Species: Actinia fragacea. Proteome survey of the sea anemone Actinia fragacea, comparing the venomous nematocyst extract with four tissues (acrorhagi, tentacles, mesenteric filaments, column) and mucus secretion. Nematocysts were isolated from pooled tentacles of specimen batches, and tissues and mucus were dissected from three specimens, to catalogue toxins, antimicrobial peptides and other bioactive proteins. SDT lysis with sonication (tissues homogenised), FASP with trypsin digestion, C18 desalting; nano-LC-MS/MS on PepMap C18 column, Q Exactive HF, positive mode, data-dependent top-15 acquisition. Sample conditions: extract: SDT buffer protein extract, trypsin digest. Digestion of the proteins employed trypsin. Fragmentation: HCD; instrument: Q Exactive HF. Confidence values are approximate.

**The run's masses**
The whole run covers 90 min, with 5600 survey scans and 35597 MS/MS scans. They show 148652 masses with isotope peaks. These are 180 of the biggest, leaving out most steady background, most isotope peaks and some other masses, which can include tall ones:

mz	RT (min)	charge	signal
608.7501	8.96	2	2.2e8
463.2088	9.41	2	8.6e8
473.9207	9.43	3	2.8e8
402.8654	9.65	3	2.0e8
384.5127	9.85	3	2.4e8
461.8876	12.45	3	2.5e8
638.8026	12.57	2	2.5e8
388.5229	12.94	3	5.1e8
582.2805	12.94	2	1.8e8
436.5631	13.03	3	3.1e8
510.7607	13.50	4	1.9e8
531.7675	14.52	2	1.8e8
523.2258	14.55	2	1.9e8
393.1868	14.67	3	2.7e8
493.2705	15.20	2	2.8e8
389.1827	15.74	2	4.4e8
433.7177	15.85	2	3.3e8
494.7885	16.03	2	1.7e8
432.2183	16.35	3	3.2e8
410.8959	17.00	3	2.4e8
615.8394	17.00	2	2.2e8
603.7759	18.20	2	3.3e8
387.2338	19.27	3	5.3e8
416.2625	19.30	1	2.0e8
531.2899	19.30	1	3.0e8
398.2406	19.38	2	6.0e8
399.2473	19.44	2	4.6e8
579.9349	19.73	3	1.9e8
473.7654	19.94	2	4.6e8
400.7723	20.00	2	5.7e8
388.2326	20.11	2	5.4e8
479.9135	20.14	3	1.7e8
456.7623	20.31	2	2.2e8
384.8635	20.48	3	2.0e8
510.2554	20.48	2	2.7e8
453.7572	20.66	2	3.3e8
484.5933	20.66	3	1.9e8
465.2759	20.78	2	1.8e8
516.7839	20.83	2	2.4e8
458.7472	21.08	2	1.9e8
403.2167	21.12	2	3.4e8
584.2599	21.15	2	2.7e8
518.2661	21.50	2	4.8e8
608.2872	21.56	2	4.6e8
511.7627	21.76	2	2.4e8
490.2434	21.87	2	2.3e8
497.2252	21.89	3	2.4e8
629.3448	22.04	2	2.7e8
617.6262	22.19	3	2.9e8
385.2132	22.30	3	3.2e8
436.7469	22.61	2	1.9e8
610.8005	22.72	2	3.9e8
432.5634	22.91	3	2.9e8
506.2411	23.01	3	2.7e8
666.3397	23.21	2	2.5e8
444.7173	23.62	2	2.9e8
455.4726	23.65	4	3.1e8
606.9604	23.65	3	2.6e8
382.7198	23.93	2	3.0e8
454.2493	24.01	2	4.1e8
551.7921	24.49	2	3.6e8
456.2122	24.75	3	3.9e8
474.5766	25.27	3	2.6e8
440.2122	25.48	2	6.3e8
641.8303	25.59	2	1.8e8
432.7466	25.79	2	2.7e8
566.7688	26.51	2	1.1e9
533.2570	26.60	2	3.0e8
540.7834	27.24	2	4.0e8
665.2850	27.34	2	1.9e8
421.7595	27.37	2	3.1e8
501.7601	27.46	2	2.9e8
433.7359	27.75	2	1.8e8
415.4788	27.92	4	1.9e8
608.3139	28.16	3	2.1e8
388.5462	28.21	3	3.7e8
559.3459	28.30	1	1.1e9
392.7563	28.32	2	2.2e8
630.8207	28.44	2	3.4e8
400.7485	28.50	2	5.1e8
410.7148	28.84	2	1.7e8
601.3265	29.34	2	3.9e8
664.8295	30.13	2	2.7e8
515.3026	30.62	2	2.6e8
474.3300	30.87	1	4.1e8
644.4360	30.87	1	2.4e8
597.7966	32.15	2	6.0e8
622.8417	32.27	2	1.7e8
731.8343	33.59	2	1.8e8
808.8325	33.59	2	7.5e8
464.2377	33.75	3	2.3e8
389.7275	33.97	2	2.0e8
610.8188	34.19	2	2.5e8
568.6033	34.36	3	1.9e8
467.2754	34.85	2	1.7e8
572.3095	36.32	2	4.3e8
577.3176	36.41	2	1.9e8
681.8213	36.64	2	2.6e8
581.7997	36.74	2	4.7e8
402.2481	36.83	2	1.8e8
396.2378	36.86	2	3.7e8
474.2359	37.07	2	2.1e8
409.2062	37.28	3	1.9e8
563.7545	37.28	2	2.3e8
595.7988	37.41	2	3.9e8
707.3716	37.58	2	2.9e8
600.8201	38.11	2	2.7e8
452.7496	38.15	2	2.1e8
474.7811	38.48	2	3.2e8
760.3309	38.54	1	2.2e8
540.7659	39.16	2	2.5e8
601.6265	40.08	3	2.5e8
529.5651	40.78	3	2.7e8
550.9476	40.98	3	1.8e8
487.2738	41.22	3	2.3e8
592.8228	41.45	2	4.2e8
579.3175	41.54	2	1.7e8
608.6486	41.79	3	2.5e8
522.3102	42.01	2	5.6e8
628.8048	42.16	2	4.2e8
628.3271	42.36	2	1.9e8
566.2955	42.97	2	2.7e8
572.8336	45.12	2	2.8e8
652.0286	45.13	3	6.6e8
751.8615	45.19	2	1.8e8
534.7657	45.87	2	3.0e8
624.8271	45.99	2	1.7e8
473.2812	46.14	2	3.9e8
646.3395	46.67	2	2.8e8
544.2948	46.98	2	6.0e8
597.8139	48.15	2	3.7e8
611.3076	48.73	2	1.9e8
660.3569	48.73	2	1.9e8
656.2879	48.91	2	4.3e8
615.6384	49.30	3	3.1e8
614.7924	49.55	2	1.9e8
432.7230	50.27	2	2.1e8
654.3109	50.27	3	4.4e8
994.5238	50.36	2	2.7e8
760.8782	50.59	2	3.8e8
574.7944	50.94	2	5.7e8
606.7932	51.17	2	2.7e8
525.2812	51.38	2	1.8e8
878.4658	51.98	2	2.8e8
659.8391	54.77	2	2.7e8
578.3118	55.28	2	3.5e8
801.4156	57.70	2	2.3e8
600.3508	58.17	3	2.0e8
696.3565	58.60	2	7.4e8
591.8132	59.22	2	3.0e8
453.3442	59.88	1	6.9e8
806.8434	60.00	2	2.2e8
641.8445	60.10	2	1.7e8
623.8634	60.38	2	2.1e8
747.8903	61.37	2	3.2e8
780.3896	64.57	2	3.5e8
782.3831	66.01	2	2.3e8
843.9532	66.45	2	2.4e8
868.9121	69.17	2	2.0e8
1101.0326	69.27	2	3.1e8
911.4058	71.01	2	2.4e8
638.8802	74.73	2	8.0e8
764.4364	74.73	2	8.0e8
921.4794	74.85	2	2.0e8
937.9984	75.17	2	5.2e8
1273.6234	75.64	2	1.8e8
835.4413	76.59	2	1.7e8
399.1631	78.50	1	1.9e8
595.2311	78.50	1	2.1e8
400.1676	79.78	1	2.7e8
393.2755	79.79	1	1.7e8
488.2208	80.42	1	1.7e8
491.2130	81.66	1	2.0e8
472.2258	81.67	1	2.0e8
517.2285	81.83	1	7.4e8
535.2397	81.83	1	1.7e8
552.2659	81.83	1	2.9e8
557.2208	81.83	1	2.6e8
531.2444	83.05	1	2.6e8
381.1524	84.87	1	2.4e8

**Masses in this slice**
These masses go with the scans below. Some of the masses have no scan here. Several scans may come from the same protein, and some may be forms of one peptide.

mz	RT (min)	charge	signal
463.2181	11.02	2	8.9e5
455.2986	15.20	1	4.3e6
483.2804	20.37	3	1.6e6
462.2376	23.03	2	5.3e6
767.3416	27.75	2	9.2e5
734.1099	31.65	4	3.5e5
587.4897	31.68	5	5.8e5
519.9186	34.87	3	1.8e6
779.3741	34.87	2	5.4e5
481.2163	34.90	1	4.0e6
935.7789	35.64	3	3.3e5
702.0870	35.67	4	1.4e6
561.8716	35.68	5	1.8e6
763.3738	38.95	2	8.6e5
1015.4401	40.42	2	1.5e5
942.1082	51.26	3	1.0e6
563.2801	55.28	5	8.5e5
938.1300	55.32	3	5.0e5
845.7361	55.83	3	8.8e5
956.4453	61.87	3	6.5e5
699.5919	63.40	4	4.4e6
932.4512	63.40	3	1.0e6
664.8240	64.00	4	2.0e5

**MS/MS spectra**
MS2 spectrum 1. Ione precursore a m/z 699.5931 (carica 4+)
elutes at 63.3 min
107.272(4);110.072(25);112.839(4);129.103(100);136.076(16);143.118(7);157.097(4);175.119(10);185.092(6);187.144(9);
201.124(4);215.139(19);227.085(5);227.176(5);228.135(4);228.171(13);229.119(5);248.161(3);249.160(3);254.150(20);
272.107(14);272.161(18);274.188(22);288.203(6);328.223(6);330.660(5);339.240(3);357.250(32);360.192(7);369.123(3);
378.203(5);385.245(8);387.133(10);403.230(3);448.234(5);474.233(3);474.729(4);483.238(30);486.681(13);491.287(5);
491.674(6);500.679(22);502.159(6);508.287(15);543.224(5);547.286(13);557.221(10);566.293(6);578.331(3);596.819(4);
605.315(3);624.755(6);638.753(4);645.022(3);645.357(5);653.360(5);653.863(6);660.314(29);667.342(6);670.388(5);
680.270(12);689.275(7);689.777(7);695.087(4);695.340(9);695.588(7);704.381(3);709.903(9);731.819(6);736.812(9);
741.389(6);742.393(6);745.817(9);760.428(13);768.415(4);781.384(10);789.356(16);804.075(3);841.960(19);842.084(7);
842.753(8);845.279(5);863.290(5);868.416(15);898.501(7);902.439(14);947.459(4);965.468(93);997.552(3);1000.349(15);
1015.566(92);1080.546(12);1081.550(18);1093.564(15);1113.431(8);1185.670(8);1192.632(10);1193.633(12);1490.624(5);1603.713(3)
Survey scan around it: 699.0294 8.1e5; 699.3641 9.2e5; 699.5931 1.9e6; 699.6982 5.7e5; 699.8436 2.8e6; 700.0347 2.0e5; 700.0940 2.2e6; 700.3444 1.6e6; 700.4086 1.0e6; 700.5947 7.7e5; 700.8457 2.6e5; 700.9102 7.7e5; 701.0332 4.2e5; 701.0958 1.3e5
Peak labels:
- y1, 175.12
- y2, 274.19
- y3, 403.23
- y4, 566.29
- y5, 667.34
- y6, 781.38
- y7, 868.42
- y8, 965.47
- y8(2+), 483.24
- y9, 1093.56
- y9(2+), 547.29
- y10, 1192.63
- y10(2+), 596.82
- y11(2+), 653.36
- y12(2+), 709.90
- y13(2+), 760.43
- y14(2+), 841.96
- y15(2+), 898.50
- y16(3+), 645.02
- y21(3+), 842.08
- b2, 272.11
- b3, 387.13
- b4, 502.16
- b7, 863.29
- b8, 1000.35
- b8(2+), 500.68
- b9, 1113.43
- b9(2+), 557.22
- b10(2+), 638.75
- b11(2+), 689.28
- b12, 1490.62
- b12(2+), 745.82
- b13, 1603.71
- y8-H2O, 947.46
- y8-H2O(2+), 474.23
- y8-NH3(2+), 474.73
- b3-H2O, 369.12
- b7-H2O, 845.28
- b8-H2O(2+), 491.67
- b11-H2O(2+), 680.27
- b12-H2O(2+), 736.81
- precursor-H2O(4+), 695.09
- precursor-NH3(4+), 695.34
- internal PS-CO, 157.10
- internal PS, 185.09
- internal TL-CO, 187.14
- internal EV-CO, 201.12
- internal TL, 215.14
- internal LI, 227.18
- internal VK, 228.17
- internal EV, 229.12
- internal TLI, 328.22
- internal LYT-H2O, 360.19
- internal LYT, 378.20
- internal LYTL, 491.29
- immonium H, 110.07
- immonium Y, 136.08
- y16(3+) 13C, 645.36
- y11(2+) 13C, 653.86
- b11(2+) 13C, 689.78
- precursor-NH3(4+) 13C, 695.59
- y10 13C, 1193.63
Rank 1: C(+39.99)KDDEMTHLYTLIVKPSNTYEVR (leaning, 75%); other (doubtful, 25%)
From: Calreticulin (LOC116307343, A0A6P8J0L6, Actinia tenebrosa), if the peptide is right

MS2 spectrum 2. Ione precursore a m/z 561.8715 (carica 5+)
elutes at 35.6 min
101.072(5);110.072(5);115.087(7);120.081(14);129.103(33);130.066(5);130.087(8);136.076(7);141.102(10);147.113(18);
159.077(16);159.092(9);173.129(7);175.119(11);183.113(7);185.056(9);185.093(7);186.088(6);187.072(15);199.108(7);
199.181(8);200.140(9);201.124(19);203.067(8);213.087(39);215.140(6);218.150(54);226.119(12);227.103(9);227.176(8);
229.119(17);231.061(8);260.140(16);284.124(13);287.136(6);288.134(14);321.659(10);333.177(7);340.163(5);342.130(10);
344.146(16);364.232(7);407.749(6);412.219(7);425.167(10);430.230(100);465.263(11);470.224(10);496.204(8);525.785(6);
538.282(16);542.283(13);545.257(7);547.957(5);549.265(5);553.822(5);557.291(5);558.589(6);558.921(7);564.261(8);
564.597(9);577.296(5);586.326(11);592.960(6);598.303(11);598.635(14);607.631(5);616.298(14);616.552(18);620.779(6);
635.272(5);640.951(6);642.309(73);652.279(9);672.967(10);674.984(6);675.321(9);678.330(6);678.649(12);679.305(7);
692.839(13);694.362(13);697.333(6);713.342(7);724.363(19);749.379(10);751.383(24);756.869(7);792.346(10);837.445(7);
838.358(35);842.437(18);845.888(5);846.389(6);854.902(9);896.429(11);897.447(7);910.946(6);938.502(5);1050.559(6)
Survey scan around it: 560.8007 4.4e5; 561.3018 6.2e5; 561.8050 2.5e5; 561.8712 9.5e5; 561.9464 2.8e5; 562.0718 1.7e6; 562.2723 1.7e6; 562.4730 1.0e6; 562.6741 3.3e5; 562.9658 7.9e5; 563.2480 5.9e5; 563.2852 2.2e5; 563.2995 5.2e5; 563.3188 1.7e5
Peak labels:
- y1, 147.11
- y2, 218.15
- y3, 333.18
- y4, 430.23
- y5, 545.26
- y6, 642.31
- y6(2+), 321.66
- b2, 229.12
- b3, 344.15
- b13(2+), 792.35
- y1-H2O, 129.10
- y1-NH3, 130.09
- y2-H2O, 200.14
- y4-H2O, 412.22
- a2, 201.12
- internal PDA, 284.12
- internal PQN, 340.16
- internal DPE, 342.13
- internal PDPD, 425.17
- internal PEDK, 470.22
- internal PDPDA, 496.20
- immonium Q, 101.07
- immonium W, 159.09
Rank 1: IDDPEDKKPEDWDKPQNIPDPDAK (fairly confident, 90%)
From: Calreticulin (LOC116307343, A0A6P8J0L6, Actinia tenebrosa)

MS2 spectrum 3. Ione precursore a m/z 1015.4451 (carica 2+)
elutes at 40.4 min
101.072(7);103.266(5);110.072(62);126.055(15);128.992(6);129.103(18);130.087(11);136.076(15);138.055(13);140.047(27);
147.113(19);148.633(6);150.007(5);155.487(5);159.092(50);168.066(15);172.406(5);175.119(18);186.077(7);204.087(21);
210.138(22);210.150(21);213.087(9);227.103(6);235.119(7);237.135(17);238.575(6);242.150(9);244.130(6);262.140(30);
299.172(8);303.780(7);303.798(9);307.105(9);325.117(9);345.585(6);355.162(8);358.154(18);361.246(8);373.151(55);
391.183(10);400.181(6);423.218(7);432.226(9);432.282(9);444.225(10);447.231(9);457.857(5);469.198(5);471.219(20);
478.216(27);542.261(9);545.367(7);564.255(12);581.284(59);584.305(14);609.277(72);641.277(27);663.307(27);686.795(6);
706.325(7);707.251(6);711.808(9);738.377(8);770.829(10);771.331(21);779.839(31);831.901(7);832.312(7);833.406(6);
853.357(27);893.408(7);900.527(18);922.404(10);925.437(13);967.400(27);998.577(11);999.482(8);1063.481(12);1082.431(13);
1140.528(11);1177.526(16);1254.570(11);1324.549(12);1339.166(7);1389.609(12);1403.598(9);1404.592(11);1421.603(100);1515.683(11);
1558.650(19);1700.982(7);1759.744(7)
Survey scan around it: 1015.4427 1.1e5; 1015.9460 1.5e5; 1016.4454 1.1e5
Peak labels:
- y1, 147.11
- y2, 262.14
- y3, 391.18
- y4, 478.22
- y5, 641.28
- y7, 853.36
- y8, 967.40
- y9, 1082.43
- y11, 1324.55
- y12, 1421.60
- y13, 1558.65
- y13(2+), 779.84
- y15(2+), 922.40
- b3, 373.15
- b5, 609.28
- b6, 706.33
- b9, 1063.48
- b10, 1177.53
- b12, 1389.61
- y1-H2O, 129.10
- y1-NH3, 130.09
- y2-H2O, 244.13
- y12-H2O, 1403.60
- y12-NH3, 1404.59
- y13-H2O(2+), 770.83
- y13-NH3(2+), 771.33
- b12-NH3(2+), 686.80
- a5, 581.28
- internal PD, 213.09
- internal PE, 227.10
- internal HP, 235.12
- internal VH, 237.14
- internal PDYSED, 707.25
- immonium H, 110.07
- immonium Y, 136.08
- immonium W, 159.09
Rank 1: GEWVHPEIDNPDYSEDK (confident, 99%)
From: Calreticulin (LOC116307343, A0A6P8J0L6, Actinia tenebrosa)

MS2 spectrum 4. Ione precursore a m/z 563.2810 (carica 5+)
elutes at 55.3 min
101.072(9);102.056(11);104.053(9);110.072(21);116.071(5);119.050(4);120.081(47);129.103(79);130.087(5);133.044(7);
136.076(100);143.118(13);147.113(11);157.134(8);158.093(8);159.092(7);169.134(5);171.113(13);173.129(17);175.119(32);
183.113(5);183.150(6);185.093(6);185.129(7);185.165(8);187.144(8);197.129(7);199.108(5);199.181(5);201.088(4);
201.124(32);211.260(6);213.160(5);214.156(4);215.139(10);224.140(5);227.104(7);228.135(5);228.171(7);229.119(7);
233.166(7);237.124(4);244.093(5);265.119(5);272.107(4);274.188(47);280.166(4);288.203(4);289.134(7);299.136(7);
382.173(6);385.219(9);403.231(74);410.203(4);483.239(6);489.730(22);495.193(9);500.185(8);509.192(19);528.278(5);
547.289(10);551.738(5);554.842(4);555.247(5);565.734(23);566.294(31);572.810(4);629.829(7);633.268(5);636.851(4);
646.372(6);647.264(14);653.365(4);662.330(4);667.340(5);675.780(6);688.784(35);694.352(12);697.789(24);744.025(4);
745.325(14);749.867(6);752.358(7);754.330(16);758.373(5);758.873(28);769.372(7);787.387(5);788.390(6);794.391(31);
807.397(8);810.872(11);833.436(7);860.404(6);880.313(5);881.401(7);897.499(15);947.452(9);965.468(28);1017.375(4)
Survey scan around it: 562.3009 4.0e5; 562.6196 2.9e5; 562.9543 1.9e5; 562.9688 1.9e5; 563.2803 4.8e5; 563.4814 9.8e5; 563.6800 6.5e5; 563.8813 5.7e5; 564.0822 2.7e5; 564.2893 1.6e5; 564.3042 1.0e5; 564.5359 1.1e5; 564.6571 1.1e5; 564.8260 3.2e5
Peak labels:
- y1, 175.12
- y2, 274.19
- y3, 403.23
- y4, 566.29
- y5, 667.34
- y8, 965.47
- y8(2+), 483.24
- y9(2+), 547.29
- y11(2+), 653.37
- b2, 289.13
- b7, 880.31
- b8, 1017.38
- b8(2+), 509.19
- b9(2+), 565.73
- b10(2+), 647.26
- b11(2+), 697.79
- b12(2+), 754.33
- b13(2+), 810.87
- b14(2+), 860.40
- y1-NH3, 158.09
- y3-H2O, 385.22
- y8-H2O, 947.45
- b2-NH3, 272.11
- b8-H2O(2+), 500.19
- b11-H2O(2+), 688.78
- b12-H2O(2+), 745.33
- a1, 133.04
- internal PS, 185.09
- internal IV-CO, 185.17
- internal TL-CO, 187.14
- internal TL-H2O, 197.13
- internal EV-CO, 201.12
- internal IV, 213.16
- internal TL, 215.14
- internal VK, 228.17
- internal EV, 229.12
- internal YT-CO, 237.12
- internal YT, 265.12
- internal PSN, 299.14
- immonium E, 102.06
- immonium M, 104.05
- immonium H, 110.07
- immonium Y, 136.08
Rank 1: C(+57.02)KDDEMTHLYTLIVKPSNTYEVR (confident, 98%)
From: Calreticulin (LOC116307343, A0A6P8J0L6, Actinia tenebrosa)

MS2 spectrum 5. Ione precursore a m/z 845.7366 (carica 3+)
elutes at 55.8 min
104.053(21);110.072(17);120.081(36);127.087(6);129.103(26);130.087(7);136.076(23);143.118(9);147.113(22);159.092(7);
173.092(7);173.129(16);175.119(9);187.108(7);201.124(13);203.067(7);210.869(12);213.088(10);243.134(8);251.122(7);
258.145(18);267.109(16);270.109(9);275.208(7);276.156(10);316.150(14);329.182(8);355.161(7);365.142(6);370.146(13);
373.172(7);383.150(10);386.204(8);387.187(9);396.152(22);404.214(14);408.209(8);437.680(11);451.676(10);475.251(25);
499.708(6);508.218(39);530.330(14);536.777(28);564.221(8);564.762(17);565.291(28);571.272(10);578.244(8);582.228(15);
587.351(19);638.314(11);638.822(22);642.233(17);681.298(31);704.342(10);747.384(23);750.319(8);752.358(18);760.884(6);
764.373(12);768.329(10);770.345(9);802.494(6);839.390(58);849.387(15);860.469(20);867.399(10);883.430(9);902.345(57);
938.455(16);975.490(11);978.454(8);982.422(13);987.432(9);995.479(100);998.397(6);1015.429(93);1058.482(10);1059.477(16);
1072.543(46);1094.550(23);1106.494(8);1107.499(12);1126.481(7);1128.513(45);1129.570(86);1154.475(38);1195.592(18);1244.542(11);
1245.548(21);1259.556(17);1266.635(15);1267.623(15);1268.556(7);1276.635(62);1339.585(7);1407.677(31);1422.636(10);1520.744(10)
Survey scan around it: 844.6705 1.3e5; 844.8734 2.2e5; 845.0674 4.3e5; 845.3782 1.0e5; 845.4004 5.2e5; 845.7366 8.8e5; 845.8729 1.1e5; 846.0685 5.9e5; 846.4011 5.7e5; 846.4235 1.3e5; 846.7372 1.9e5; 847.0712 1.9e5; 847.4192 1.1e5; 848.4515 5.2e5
Peak labels:
- y1, 147.11
- y2, 275.21
- y5, 530.33
- y6, 587.35
- y7, 747.38
- y8, 860.47
- y9, 975.49
- y10, 1072.54
- y10(2+), 536.78
- y11, 1129.57
- y11(2+), 565.29
- y12, 1276.64
- y12(2+), 638.82
- y13, 1407.68
- y13(2+), 704.34
- y14(2+), 760.88
- b3, 383.15
- b6, 642.23
- b7(2+), 370.15
- b8, 902.35
- b8(2+), 451.68
- b9, 1015.43
- b9(2+), 508.22
- b10, 1128.51
- b10(2+), 564.76
- b11, 1259.56
- y1-H2O, 129.10
- y1-NH3, 130.09
- b3-H2O, 365.14
- b9-NH3, 998.40
- b9-NH3(2+), 499.71
- a9, 987.43
- internal DS, 203.07
- internal PD, 213.09
- internal GPD, 270.11
- immonium M, 104.05
- immonium H, 110.07
- immonium F, 120.08
- immonium Y, 136.08
Rank 1: NMHGDSPYLIMFGPDIC(+57.02)GPGTKK (confident, 99%)
From: Calreticulin (LOC116307343, A0A6P8J0L6, Actinia tenebrosa)

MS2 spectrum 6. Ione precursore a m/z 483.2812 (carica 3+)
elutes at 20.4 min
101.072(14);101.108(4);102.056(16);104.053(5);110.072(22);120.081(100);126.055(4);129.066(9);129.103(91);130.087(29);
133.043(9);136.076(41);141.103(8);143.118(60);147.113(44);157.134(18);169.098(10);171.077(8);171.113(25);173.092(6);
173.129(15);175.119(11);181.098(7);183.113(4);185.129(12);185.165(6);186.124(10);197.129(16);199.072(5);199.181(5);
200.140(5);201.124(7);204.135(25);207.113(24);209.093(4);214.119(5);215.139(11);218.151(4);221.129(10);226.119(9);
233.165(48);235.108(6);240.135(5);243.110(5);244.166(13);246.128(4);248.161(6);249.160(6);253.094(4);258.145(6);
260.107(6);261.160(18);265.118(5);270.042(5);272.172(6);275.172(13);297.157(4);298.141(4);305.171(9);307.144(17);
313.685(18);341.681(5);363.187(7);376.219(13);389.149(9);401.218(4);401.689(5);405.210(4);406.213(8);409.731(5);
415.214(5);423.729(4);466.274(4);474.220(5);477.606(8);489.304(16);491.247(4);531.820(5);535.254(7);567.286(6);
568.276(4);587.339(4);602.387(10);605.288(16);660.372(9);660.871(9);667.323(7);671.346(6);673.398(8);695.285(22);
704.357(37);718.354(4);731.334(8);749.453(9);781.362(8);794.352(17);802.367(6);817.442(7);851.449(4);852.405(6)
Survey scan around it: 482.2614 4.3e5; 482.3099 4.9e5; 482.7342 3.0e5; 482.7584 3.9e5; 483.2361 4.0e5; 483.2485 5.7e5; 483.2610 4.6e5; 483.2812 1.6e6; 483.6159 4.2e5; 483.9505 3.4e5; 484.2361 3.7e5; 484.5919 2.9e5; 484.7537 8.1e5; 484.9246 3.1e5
Peak labels:
- y1, 147.11
- y2, 204.14
- y3, 275.17
- y4, 376.22
- y5, 489.30
- y6, 602.39
- y7, 749.45
- y10(2+), 531.82
- y13(2+), 660.37
- b2, 186.12
- b8(2+), 423.73
- b11(2+), 587.34
- y1-H2O, 129.10
- y1-NH3, 130.09
- y3-NH3, 258.15
- b2-NH3, 169.10
- b3-NH3, 240.14
- b7-NH3(2+), 341.68
- b8-NH3(2+), 415.21
- a1, 101.11
- precursor-NH3(3+), 477.61
- immonium E, 102.06
- immonium F, 120.08
- y13(2+) 13C, 660.87
Rank 1: KGAEAGK(+57.02)FILTAGK (leaning, 70%); other (doubtful, 30%)
From: Calreticulin (LOC116307343, A0A6P8J0L6, Actinia tenebrosa), if the peptide is right

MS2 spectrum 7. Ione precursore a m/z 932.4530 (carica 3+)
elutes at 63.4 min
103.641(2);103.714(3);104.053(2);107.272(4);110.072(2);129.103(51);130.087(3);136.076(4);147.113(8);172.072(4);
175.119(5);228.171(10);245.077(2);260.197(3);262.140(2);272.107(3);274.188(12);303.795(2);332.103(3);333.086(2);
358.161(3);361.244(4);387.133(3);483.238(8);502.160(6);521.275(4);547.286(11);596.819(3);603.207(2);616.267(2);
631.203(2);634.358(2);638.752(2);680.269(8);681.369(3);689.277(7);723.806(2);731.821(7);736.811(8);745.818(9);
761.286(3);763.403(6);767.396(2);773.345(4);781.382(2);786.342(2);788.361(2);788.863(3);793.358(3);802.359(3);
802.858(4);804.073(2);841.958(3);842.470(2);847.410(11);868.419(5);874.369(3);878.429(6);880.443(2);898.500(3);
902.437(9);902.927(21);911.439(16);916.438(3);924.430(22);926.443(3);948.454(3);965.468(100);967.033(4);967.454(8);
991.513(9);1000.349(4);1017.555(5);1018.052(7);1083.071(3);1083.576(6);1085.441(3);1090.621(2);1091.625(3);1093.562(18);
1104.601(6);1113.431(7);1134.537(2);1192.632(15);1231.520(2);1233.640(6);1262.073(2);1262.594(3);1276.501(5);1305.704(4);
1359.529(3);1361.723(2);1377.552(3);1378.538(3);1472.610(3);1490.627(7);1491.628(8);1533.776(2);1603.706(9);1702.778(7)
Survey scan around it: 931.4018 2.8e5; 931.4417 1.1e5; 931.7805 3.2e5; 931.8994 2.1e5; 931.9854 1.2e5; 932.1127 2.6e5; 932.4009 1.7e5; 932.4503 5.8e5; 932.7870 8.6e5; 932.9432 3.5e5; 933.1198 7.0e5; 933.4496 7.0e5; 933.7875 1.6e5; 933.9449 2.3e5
Relative to scan 4, this peptide measures about 17.03 Da lighter. The peaks in common include scan 4's y1, y2, y8, y8(2+) and y9(2+). Shifted by that mass, divided by the ion's charge: scan 4's b2 to 272.11, b8 to 1000.35, b10(2+) to 638.75, b11(2+) to 689.28, b12(2+) to 745.82.
Peak labels:
- y1, 175.12
- y2, 274.19
- y6, 781.38
- y7, 868.42
- y8, 965.47
- y8(2+), 483.24
- y9, 1093.56
- y9(2+), 547.29
- y10, 1192.63
- y10(2+), 596.82
- y11, 1305.70
- y14(2+), 841.96
- y15(2+), 898.50
- y16(2+), 967.03
- y17(2+), 1017.56
- y18(2+), 1083.07
- b2, 272.11
- b3, 387.13
- b4, 502.16
- b5, 631.20
- b8, 1000.35
- b9, 1113.43
- b10, 1276.50
- b10(2+), 638.75
- b11, 1377.55
- b11(2+), 689.28
- b12, 1490.63
- b12(2+), 745.82
- b13, 1603.71
- b13(2+), 802.36
- b14, 1702.78
- b11-H2O, 1359.53
- b11-H2O(2+), 680.27
- b12-H2O, 1472.61
- b12-H2O(2+), 736.81
- b13-H2O(2+), 793.36
- a5, 603.21
- a9, 1085.44
- precursor-H2O(3+), 926.44
- internal VK, 228.17
- internal DE, 245.08
- immonium M, 104.05
- immonium H, 110.07
- immonium Y, 136.08
- b13(2+) 13C, 802.86
- y17(2+) 13C, 1018.05
- y18(2+) 13C, 1083.58
- b12 13C, 1491.63
Rank 1: C(+39.99)KDDEMTHLYTLIVKPSNTYEVR (leaning, 75%); other (doubtful, 25%)
From: Calreticulin (LOC116307343, A0A6P8J0L6, Actinia tenebrosa), if the peptide is right

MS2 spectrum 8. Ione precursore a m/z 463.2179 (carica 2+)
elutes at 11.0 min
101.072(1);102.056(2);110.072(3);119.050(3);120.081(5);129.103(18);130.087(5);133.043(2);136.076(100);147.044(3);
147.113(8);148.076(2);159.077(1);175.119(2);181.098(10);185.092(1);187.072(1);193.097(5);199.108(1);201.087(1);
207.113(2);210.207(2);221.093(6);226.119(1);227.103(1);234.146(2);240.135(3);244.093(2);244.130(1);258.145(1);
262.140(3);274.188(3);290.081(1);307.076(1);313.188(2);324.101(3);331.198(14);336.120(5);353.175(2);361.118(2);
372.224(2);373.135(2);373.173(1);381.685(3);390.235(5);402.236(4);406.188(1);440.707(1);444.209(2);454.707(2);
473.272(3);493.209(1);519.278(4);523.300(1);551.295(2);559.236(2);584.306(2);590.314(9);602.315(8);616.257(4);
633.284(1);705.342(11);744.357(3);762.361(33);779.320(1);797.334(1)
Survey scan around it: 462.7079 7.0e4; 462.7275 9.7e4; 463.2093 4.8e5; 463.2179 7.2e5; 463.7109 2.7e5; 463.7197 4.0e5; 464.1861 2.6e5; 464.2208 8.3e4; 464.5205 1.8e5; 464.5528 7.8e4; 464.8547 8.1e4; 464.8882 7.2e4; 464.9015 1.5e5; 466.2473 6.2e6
Peak labels:
- y1, 147.11
- y2, 262.14
- y3, 390.24
- y4, 519.28
- y5, 590.31
- y6, 705.34
- y6(2+), 353.18
- y7, 762.36
- y7(2+), 381.69
- b2, 221.09
- b3, 336.12
- b7, 779.32
- y1-H2O, 129.10
- y1-NH3, 130.09
- y2-H2O, 244.13
- y3-H2O, 372.22
- y7-H2O, 744.36
- y7-NH3(2+), 373.17
- a2, 193.10
- precursor-NH3(2+), 454.71
- internal DA-CO, 159.08
- internal DA, 187.07
- internal AE, 201.09
- internal EK-H2O, 240.14
- internal GDA, 244.09
- internal EK, 258.15
- internal GDAE, 373.14
- internal DAEK, 444.21
- immonium E, 102.06
- immonium Y, 136.08
Rank 1: YGDAEKDK (confident, 99%)
From: Calreticulin (LOC116307343, A0A6P8J0L6, Actinia tenebrosa)

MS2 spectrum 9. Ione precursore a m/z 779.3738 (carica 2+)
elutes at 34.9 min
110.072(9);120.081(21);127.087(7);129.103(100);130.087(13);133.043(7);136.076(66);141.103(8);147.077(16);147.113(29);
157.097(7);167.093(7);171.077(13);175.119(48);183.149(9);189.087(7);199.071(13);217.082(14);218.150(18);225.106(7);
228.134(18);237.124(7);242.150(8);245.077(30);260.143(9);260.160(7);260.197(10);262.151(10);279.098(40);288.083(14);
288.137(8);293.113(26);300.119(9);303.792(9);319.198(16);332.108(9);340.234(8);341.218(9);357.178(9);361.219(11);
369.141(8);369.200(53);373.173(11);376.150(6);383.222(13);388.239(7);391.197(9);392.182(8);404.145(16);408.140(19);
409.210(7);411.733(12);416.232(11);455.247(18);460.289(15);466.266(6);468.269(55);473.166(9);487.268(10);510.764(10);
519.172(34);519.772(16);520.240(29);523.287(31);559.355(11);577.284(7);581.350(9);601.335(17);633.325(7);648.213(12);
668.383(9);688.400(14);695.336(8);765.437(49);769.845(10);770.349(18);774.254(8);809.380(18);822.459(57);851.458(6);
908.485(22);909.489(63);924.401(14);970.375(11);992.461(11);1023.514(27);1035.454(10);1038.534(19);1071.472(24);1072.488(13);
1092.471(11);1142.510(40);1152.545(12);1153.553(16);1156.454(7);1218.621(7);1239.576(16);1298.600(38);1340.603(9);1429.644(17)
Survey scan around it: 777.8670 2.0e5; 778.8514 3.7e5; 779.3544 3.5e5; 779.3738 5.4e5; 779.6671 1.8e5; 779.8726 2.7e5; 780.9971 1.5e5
Peak labels:
- y1, 175.12
- y2, 262.15
- y3, 361.22
- y4, 460.29
- y5, 559.36
- y6, 688.40
- y7, 851.46
- y8, 908.49
- y9, 1023.51
- y10, 1152.55
- y11, 1239.58
- b2, 217.08
- b2-H2O, 199.07
- a2, 189.09
- immonium Y, 136.08
- y8 13C, 909.49
- y10 13C, 1153.55
Rank 1: ESVSEDGYEVVVSR at M+3 (confident, 99%)
From: Uncharacterized protein LOC116301912 (LOC116301912, A0A6P8IJM4, Actinia tenebrosa)

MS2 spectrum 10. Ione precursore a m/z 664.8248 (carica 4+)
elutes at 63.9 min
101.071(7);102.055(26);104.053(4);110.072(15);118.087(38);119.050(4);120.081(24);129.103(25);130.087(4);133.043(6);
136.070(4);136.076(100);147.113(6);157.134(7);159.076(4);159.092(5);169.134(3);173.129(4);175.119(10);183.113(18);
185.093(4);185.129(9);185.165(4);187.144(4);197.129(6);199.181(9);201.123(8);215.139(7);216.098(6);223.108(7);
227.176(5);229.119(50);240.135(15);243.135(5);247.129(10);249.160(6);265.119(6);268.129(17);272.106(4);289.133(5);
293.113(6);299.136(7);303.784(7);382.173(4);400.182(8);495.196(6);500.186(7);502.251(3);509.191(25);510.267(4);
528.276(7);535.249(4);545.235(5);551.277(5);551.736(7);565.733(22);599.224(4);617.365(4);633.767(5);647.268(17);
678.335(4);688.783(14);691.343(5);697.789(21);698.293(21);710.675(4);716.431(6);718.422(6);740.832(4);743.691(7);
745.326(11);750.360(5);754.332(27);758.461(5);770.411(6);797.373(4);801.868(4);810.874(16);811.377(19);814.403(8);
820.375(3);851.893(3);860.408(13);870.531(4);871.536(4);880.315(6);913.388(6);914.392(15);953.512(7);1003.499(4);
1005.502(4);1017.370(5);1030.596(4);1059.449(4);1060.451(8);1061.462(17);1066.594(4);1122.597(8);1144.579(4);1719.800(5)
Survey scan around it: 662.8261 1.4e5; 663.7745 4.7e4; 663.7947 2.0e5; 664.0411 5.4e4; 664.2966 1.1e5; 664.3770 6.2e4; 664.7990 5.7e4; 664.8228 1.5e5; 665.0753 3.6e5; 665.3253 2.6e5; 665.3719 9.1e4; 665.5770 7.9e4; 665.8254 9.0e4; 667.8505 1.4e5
Against scan 4, this peptide measures about 156.10 Da lighter. Recurring here: that scan's b8, b8(2+), b9(2+), b10(2+), b11(2+), b12(2+), b13(2+) and b14(2+). Moved by the same mass: that scan's y2 to 118.09 (y1 here), y3 to 247.13 (y2 here).
Peak labels:
- y1, 118.09
- y2, 247.13
- b2, 289.13
- b7, 880.32
- b8, 1017.37
- b8(2+), 509.19
- b9(2+), 565.73
- b10(2+), 647.27
- b11(2+), 697.79
- b12(2+), 754.33
- b13(2+), 810.87
- b14, 1719.80
- b14(2+), 860.41
- y2-H2O, 229.12
- b2-NH3, 272.11
- b8-H2O(2+), 500.19
- b11-H2O(2+), 688.78
- b12-H2O(2+), 745.33
- b13-H2O(2+), 801.87
- b14-NH3(2+), 851.89
- a1, 133.04
- internal PS, 185.09
- internal TL-CO, 187.14
- internal TL-H2O, 197.13
- internal LI-CO, 199.18
- internal TL, 215.14
- internal NT, 216.10
- internal LI, 227.18
- internal YT, 265.12
- internal YE, 293.11
- internal PSN, 299.14
- internal PSNT, 400.18
- immonium E, 102.06
- immonium M, 104.05
- immonium H, 110.07
- immonium Y, 136.08
- b11(2+) 13C, 698.29
- b13(2+) 13C, 811.38
Rank 1: C(+57.02)KDDEMTHLYTLIVKPSNTYEV (confident, 98%)
From: Calreticulin (LOC116307343, A0A6P8J0L6, Actinia tenebrosa)

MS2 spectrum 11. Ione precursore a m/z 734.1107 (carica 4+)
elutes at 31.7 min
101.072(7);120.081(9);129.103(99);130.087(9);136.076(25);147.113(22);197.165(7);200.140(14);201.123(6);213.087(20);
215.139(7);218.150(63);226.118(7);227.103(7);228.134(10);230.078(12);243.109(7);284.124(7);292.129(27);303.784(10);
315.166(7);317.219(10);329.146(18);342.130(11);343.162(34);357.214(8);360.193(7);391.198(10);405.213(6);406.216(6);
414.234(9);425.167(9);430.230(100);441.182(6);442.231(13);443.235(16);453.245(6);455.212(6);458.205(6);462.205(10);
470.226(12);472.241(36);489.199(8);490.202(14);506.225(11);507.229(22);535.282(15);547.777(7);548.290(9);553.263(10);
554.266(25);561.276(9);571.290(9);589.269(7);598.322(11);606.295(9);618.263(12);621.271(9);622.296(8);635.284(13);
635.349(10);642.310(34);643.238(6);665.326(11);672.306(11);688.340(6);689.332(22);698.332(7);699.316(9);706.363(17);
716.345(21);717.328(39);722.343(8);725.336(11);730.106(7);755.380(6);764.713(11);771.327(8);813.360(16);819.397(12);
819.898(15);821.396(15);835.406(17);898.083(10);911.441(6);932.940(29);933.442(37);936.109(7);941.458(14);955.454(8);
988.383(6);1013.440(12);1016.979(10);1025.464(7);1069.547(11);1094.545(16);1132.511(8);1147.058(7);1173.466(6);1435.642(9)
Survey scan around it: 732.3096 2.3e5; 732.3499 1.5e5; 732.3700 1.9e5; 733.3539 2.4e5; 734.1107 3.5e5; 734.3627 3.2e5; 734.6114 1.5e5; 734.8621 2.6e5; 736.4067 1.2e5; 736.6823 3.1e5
Compared with scan 2, the neutral mass is about 128.09 Da heavier. Shared peaks include that scan's y1, y2, y4 and y6. Shifted by that mass: that scan's b2 to 357.21 (b3 here), b3 to 472.24 (b4 here).
Peak labels:
- y1, 147.11
- y2, 218.15
- y4, 430.23
- y6, 642.31
- y10, 1094.55
- y10(2+), 547.78
- y14(2+), 819.90
- y16(2+), 932.94
- y16(3+), 622.30
- y21(3+), 821.40
- y23(3+), 898.08
- b3, 357.21
- b4, 472.24
- b6, 698.33
- b7, 813.36
- b8, 941.46
- b9, 1069.55
- b9(2+), 535.28
- b19(3+), 764.71
- b21(3+), 835.41
- y1-H2O, 129.10
- y1-NH3, 130.09
- y2-H2O, 200.14
- y2-NH3, 201.12
- y3-H2O, 315.17
- b4-NH3, 455.21
- b15-H2O(2+), 911.44
- internal PDA, 284.12
- internal DPE, 342.13
- internal PDPD, 425.17
- internal PQNI, 453.25
- internal PEDK, 470.23
- internal PEDKK, 598.32
- internal PEDWD, 643.24
- internal PQNIPD, 665.33
- internal PEDWDK, 771.33
- immonium Q, 101.07
- y16(2+) 13C, 933.44
Rank 1: KIDDPEDKKPEDWDKPQNIPDPDAK (confident, 99%)
From: Calreticulin (LOC116307343, A0A6P8J0L6, Actinia tenebrosa)

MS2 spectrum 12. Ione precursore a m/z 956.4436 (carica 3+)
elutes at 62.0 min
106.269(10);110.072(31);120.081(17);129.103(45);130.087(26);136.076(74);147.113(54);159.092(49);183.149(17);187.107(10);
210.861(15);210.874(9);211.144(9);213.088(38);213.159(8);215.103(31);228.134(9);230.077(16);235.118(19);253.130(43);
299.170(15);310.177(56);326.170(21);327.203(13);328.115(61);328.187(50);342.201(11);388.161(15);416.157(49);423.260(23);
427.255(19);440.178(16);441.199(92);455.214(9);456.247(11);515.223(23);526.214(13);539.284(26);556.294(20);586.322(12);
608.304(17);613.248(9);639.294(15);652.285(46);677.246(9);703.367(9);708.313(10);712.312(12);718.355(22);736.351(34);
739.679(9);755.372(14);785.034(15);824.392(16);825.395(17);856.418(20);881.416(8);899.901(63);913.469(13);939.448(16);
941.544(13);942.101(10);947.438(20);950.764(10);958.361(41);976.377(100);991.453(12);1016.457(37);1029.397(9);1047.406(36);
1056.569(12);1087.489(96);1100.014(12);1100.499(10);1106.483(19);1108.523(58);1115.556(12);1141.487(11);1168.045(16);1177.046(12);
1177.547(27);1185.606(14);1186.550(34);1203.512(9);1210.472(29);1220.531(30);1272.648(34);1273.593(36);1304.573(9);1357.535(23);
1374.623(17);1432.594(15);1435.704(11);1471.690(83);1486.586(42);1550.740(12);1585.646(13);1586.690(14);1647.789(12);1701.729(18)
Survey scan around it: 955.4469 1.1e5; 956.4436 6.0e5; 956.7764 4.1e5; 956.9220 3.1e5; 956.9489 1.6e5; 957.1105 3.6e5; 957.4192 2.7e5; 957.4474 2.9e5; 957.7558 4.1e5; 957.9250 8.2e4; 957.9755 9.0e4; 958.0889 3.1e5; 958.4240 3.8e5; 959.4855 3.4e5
Peak labels:
- y1, 147.11
- y2, 310.18
- y3, 423.26
- y4, 586.32
- y7, 941.54
- y8, 1056.57
- y9, 1185.61
- y10, 1272.65
- y11, 1435.70
- y11(2+), 718.36
- y12, 1550.74
- y13, 1647.79
- y13(2+), 824.39
- y14(2+), 881.42
- y18(2+), 1108.52
- y19(2+), 1177.05
- b2, 230.08
- b3, 416.16
- b4, 515.22
- b5, 652.29
- b8, 991.45
- b9, 1106.48
- b10, 1220.53
- b12, 1432.59
- b19(2+), 1141.49
- y1-H2O, 129.10
- y1-NH3, 130.09
- y18-NH3(2+), 1100.01
- y19-H2O(2+), 1168.05
- b10-NH3, 1203.51
- a3, 388.16
- precursor-NH3(3+), 950.76
- internal PEID, 455.21
- immonium H, 110.07
- immonium Y, 136.08
- immonium W, 159.09
- y19(2+) 13C, 1177.55
Rank 1: (+43.01)-GEWVHPEIDNPDYSEDKNLYLYK (fairly confident, 85%); other (doubtful, 15%)
From: Calreticulin (LOC116307343, A0A6P8J0L6, Actinia tenebrosa)

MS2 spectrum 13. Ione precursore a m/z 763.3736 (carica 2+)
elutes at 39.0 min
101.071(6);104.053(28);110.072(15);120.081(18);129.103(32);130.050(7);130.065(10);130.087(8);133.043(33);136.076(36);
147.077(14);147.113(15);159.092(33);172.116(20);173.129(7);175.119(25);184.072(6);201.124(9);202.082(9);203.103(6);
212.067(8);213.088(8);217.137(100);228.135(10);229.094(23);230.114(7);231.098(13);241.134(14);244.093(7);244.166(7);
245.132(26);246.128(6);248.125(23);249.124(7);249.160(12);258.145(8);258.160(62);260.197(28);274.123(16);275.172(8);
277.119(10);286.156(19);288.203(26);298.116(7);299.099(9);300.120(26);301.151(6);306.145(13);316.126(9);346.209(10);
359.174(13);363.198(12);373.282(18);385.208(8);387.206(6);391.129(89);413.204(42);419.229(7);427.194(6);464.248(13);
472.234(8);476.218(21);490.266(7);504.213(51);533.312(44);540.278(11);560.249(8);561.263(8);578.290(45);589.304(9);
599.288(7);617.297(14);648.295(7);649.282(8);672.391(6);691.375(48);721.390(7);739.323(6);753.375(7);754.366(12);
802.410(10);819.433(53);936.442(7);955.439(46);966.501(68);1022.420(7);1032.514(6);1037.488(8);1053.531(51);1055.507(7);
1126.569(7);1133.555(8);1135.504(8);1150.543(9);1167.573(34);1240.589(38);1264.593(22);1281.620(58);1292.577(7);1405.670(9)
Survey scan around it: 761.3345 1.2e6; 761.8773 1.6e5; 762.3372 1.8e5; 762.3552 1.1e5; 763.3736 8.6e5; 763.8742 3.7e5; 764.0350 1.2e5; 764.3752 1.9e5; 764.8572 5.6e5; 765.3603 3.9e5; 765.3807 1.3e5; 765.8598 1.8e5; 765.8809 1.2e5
Peak labels:
- y1, 175.12
- y3, 363.20
- y4, 464.25
- y5, 578.29
- y6, 691.38
- y7, 819.43
- y8, 966.50
- y9, 1053.53
- y10, 1167.57
- y11, 1281.62
- b2, 245.13
- b3, 359.17
- b5, 560.25
- y5-NH3, 561.26
- y7-NH3, 802.41
- y10-NH3, 1150.54
- y11-NH3, 1264.59
- a2, 217.14
- precursor-H2O(2+), 754.37
- internal NNS-H2O, 298.12
- internal NNS, 316.13
- immonium Q, 101.07
- immonium M, 104.05
- immonium F, 120.08
Rank 1: MINNSFQINTSTR (confident, 99%)
From: Uncharacterized protein LOC116301912 (LOC116301912, A0A6P8IJM4, Actinia tenebrosa)

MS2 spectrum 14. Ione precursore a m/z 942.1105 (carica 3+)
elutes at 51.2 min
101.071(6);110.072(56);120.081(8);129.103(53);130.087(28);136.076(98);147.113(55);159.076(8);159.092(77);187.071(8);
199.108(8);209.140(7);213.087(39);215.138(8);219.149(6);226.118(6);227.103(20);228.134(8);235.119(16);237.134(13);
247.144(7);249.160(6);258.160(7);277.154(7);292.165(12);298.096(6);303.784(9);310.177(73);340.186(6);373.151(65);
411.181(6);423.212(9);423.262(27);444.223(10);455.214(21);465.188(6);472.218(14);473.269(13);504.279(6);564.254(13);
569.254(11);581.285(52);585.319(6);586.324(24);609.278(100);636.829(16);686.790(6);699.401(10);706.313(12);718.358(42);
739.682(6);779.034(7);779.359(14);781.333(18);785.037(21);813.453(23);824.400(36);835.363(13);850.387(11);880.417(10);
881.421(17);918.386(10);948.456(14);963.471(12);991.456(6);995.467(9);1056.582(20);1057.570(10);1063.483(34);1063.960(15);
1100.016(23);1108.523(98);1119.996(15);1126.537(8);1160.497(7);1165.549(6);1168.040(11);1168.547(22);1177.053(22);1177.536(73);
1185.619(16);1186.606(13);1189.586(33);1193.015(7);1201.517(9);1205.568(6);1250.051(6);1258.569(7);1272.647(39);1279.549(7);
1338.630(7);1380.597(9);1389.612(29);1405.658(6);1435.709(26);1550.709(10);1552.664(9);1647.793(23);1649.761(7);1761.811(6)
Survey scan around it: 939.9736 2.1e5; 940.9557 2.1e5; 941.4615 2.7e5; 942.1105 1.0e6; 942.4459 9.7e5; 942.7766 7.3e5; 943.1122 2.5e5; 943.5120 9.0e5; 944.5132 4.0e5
Compared with scan 12, this peptide measures about 43.00 Da lighter. The peaks in common include that scan's y10, y11, y11(2+), y13, y13(2+), y14(2+), y18(2+) and y19(2+). Moved by the same mass: scan 12's b3 to 373.15, b4 to 472.22, b5 to 609.28, b8 to 948.46, b9 to 1063.48.
Peak labels:
- y1, 147.11
- y2, 310.18
- y3, 423.26
- y4, 586.32
- y5, 699.40
- y6, 813.45
- y8, 1056.58
- y9, 1185.62
- y10, 1272.65
- y10(2+), 636.83
- y11, 1435.71
- y11(2+), 718.36
- y13, 1647.79
- y13(2+), 824.40
- y14, 1761.81
- y14(2+), 881.42
- y16(2+), 995.47
- y18(2+), 1108.52
- y19(2+), 1177.05
- b2, 187.07
- b3, 373.15
- b4, 472.22
- b5, 609.28
- b7, 835.36
- b8, 948.46
- b9, 1063.48
- b10, 1177.54
- b12, 1389.61
- b13, 1552.66
- b19(2+), 1120.00
- b20(2+), 1201.52
- y1-H2O, 129.10
- y1-NH3, 130.09
- y2-H2O, 292.17
- y18-NH3(2+), 1100.02
- y19-H2O(2+), 1168.04
- y19-NH3(2+), 1168.55
- b10-NH3, 1160.50
- b12-NH3(2+), 686.79
- b20-NH3(2+), 1193.02
- a2, 159.08
- a4, 444.22
- a5, 581.29
- internal PE-CO, 199.11
- internal VH-CO, 209.14
- internal PD, 213.09
- internal PE, 227.10
- internal NL, 228.13
- internal HP, 235.12
- internal VH, 237.13
- internal LY-CO, 249.16
- internal LY, 277.15
- internal PEI, 340.19
- internal WVH, 423.21
- internal PEID, 455.21
- internal NLYL, 504.28
- internal PEIDN, 569.25
- immonium H, 110.07
- immonium Y, 136.08
- immonium W, 159.09
Rank 1: GEWVHPEIDNPDYSEDKNLYLYK (confident, 99%)
From: Calreticulin (LOC116307343, A0A6P8J0L6, Actinia tenebrosa)

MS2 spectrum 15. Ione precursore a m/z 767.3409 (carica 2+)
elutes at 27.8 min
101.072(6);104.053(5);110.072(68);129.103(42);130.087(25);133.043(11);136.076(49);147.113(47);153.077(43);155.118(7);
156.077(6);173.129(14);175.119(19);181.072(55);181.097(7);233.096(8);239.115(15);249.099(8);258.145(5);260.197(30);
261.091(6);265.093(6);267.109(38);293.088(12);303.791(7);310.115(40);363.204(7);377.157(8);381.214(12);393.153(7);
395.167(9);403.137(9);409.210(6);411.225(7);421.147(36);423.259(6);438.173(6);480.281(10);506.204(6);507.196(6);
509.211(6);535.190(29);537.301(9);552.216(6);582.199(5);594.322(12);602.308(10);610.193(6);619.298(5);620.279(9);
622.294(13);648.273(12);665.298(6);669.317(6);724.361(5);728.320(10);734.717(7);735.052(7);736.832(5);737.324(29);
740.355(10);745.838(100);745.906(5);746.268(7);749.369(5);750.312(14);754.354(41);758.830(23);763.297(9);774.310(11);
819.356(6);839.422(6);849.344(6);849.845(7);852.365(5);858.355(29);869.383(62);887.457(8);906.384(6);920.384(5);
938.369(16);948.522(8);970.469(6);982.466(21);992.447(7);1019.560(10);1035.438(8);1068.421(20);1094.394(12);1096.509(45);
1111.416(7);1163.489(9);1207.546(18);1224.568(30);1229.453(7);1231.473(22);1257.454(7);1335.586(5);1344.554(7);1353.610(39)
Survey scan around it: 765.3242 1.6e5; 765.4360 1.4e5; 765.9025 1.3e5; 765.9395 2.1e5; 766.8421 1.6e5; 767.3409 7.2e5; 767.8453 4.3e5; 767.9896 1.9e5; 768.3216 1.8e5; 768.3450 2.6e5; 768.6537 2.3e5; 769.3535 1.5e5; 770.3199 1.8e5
Peak labels:
- y1, 147.11
- y2, 260.20
- y3, 423.26
- y4, 480.28
- y5, 537.30
- y6, 594.32
- y7, 754.35
- y8, 869.38
- y9, 982.47
- y10, 1096.51
- y11, 1224.57
- y12, 1353.61
- b1, 181.07
- b2, 310.12
- b3, 438.17
- b4, 552.22
- b5, 665.30
- b10, 1111.42
- y1-H2O, 129.10
- y1-NH3, 130.09
- y7-NH3, 737.32
- y11-NH3, 1207.55
- b3-NH3, 421.15
- b4-NH3, 535.19
- b5-NH3, 648.27
- b6-NH3, 763.30
- b10-NH3, 1094.39
- b11-NH3, 1257.45
- a1, 153.08
- precursor-NH3(2+), 758.83
- immonium Q, 101.07
- immonium H, 110.07
- immonium C(cam), 133.04
- immonium Y, 136.08
Rank 1: (+43.01)-HEQNIDC(+57.02)GGGYIK (fairly confident, 90%)
From: Calreticulin (LOC116307343, A0A6P8J0L6, Actinia tenebrosa)

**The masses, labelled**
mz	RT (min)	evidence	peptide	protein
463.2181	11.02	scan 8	YGDAEKDK	Calreticulin (A0A6P8J0L6)
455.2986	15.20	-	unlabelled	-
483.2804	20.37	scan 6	KGAEAGK(+57.02)FILTAGK (uncertain)	Calreticulin (A0A6P8J0L6), if the peptide is right
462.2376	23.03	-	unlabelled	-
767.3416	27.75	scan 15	(+43.01)-HEQNIDC(+57.02)GGGYIK	Calreticulin (A0A6P8J0L6)
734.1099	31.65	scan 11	KIDDPEDKKPEDWDKPQNIPDPDAK	Calreticulin (A0A6P8J0L6)
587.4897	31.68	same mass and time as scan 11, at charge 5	KIDDPEDKKPEDWDKPQNIPDPDAK	Calreticulin (A0A6P8J0L6)
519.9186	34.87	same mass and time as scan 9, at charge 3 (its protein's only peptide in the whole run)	ESVSEDGYEVVVSR at M+3	Uncharacterized protein LOC116301912 (A0A6P8IJM4) (rests on one peptide)
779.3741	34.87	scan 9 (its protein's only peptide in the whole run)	ESVSEDGYEVVVSR at M+3	Uncharacterized protein LOC116301912 (A0A6P8IJM4) (rests on one peptide)
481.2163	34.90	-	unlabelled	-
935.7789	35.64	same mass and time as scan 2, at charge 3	IDDPEDKKPEDWDKPQNIPDPDAK	Calreticulin (A0A6P8J0L6)
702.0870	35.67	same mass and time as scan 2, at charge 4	IDDPEDKKPEDWDKPQNIPDPDAK	Calreticulin (A0A6P8J0L6)
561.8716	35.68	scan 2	IDDPEDKKPEDWDKPQNIPDPDAK	Calreticulin (A0A6P8J0L6)
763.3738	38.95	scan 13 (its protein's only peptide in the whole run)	MINNSFQINTSTR	Uncharacterized protein LOC116301912 (A0A6P8IJM4) (rests on one peptide)
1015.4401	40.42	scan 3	GEWVHPEIDNPDYSEDK	Calreticulin (A0A6P8J0L6)
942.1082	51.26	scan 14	GEWVHPEIDNPDYSEDKNLYLYK	Calreticulin (A0A6P8J0L6)
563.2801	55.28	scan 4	C(+57.02)KDDEMTHLYTLIVKPSNTYEVR	Calreticulin (A0A6P8J0L6)
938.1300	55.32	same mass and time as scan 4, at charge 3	C(+57.02)KDDEMTHLYTLIVKPSNTYEVR	Calreticulin (A0A6P8J0L6)
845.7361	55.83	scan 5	NMHGDSPYLIMFGPDIC(+57.02)GPGTKK	Calreticulin (A0A6P8J0L6)
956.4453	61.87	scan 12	(+43.01)-GEWVHPEIDNPDYSEDKNLYLYK	Calreticulin (A0A6P8J0L6)
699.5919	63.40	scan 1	C(+39.99)KDDEMTHLYTLIVKPSNTYEVR (uncertain)	Calreticulin (A0A6P8J0L6), if the peptide is right
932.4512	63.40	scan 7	C(+39.99)KDDEMTHLYTLIVKPSNTYEVR (uncertain)	Calreticulin (A0A6P8J0L6), if the peptide is right
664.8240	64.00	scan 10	C(+57.02)KDDEMTHLYTLIVKPSNTYEV	Calreticulin (A0A6P8J0L6)

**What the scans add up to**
- Scans 2, 3, 4, 5, 8, 10, 11, 12, 14 and 15: 9 peptides of Calreticulin (LOC116307343, A0A6P8J0L6, Actinia tenebrosa). These scans cover residues 55-62, 98-110, 120-142, 162-184, 223-247 and 286-308 of its 439 residues. Scans 1, 6 and 7 may belong here too.
- Scans 9 and 13: 2 peptides of Uncharacterized protein LOC116301912 (LOC116301912, A0A6P8IJM4, Actinia tenebrosa). These scans cover residues 71-83 and 122-135 of its 399 residues.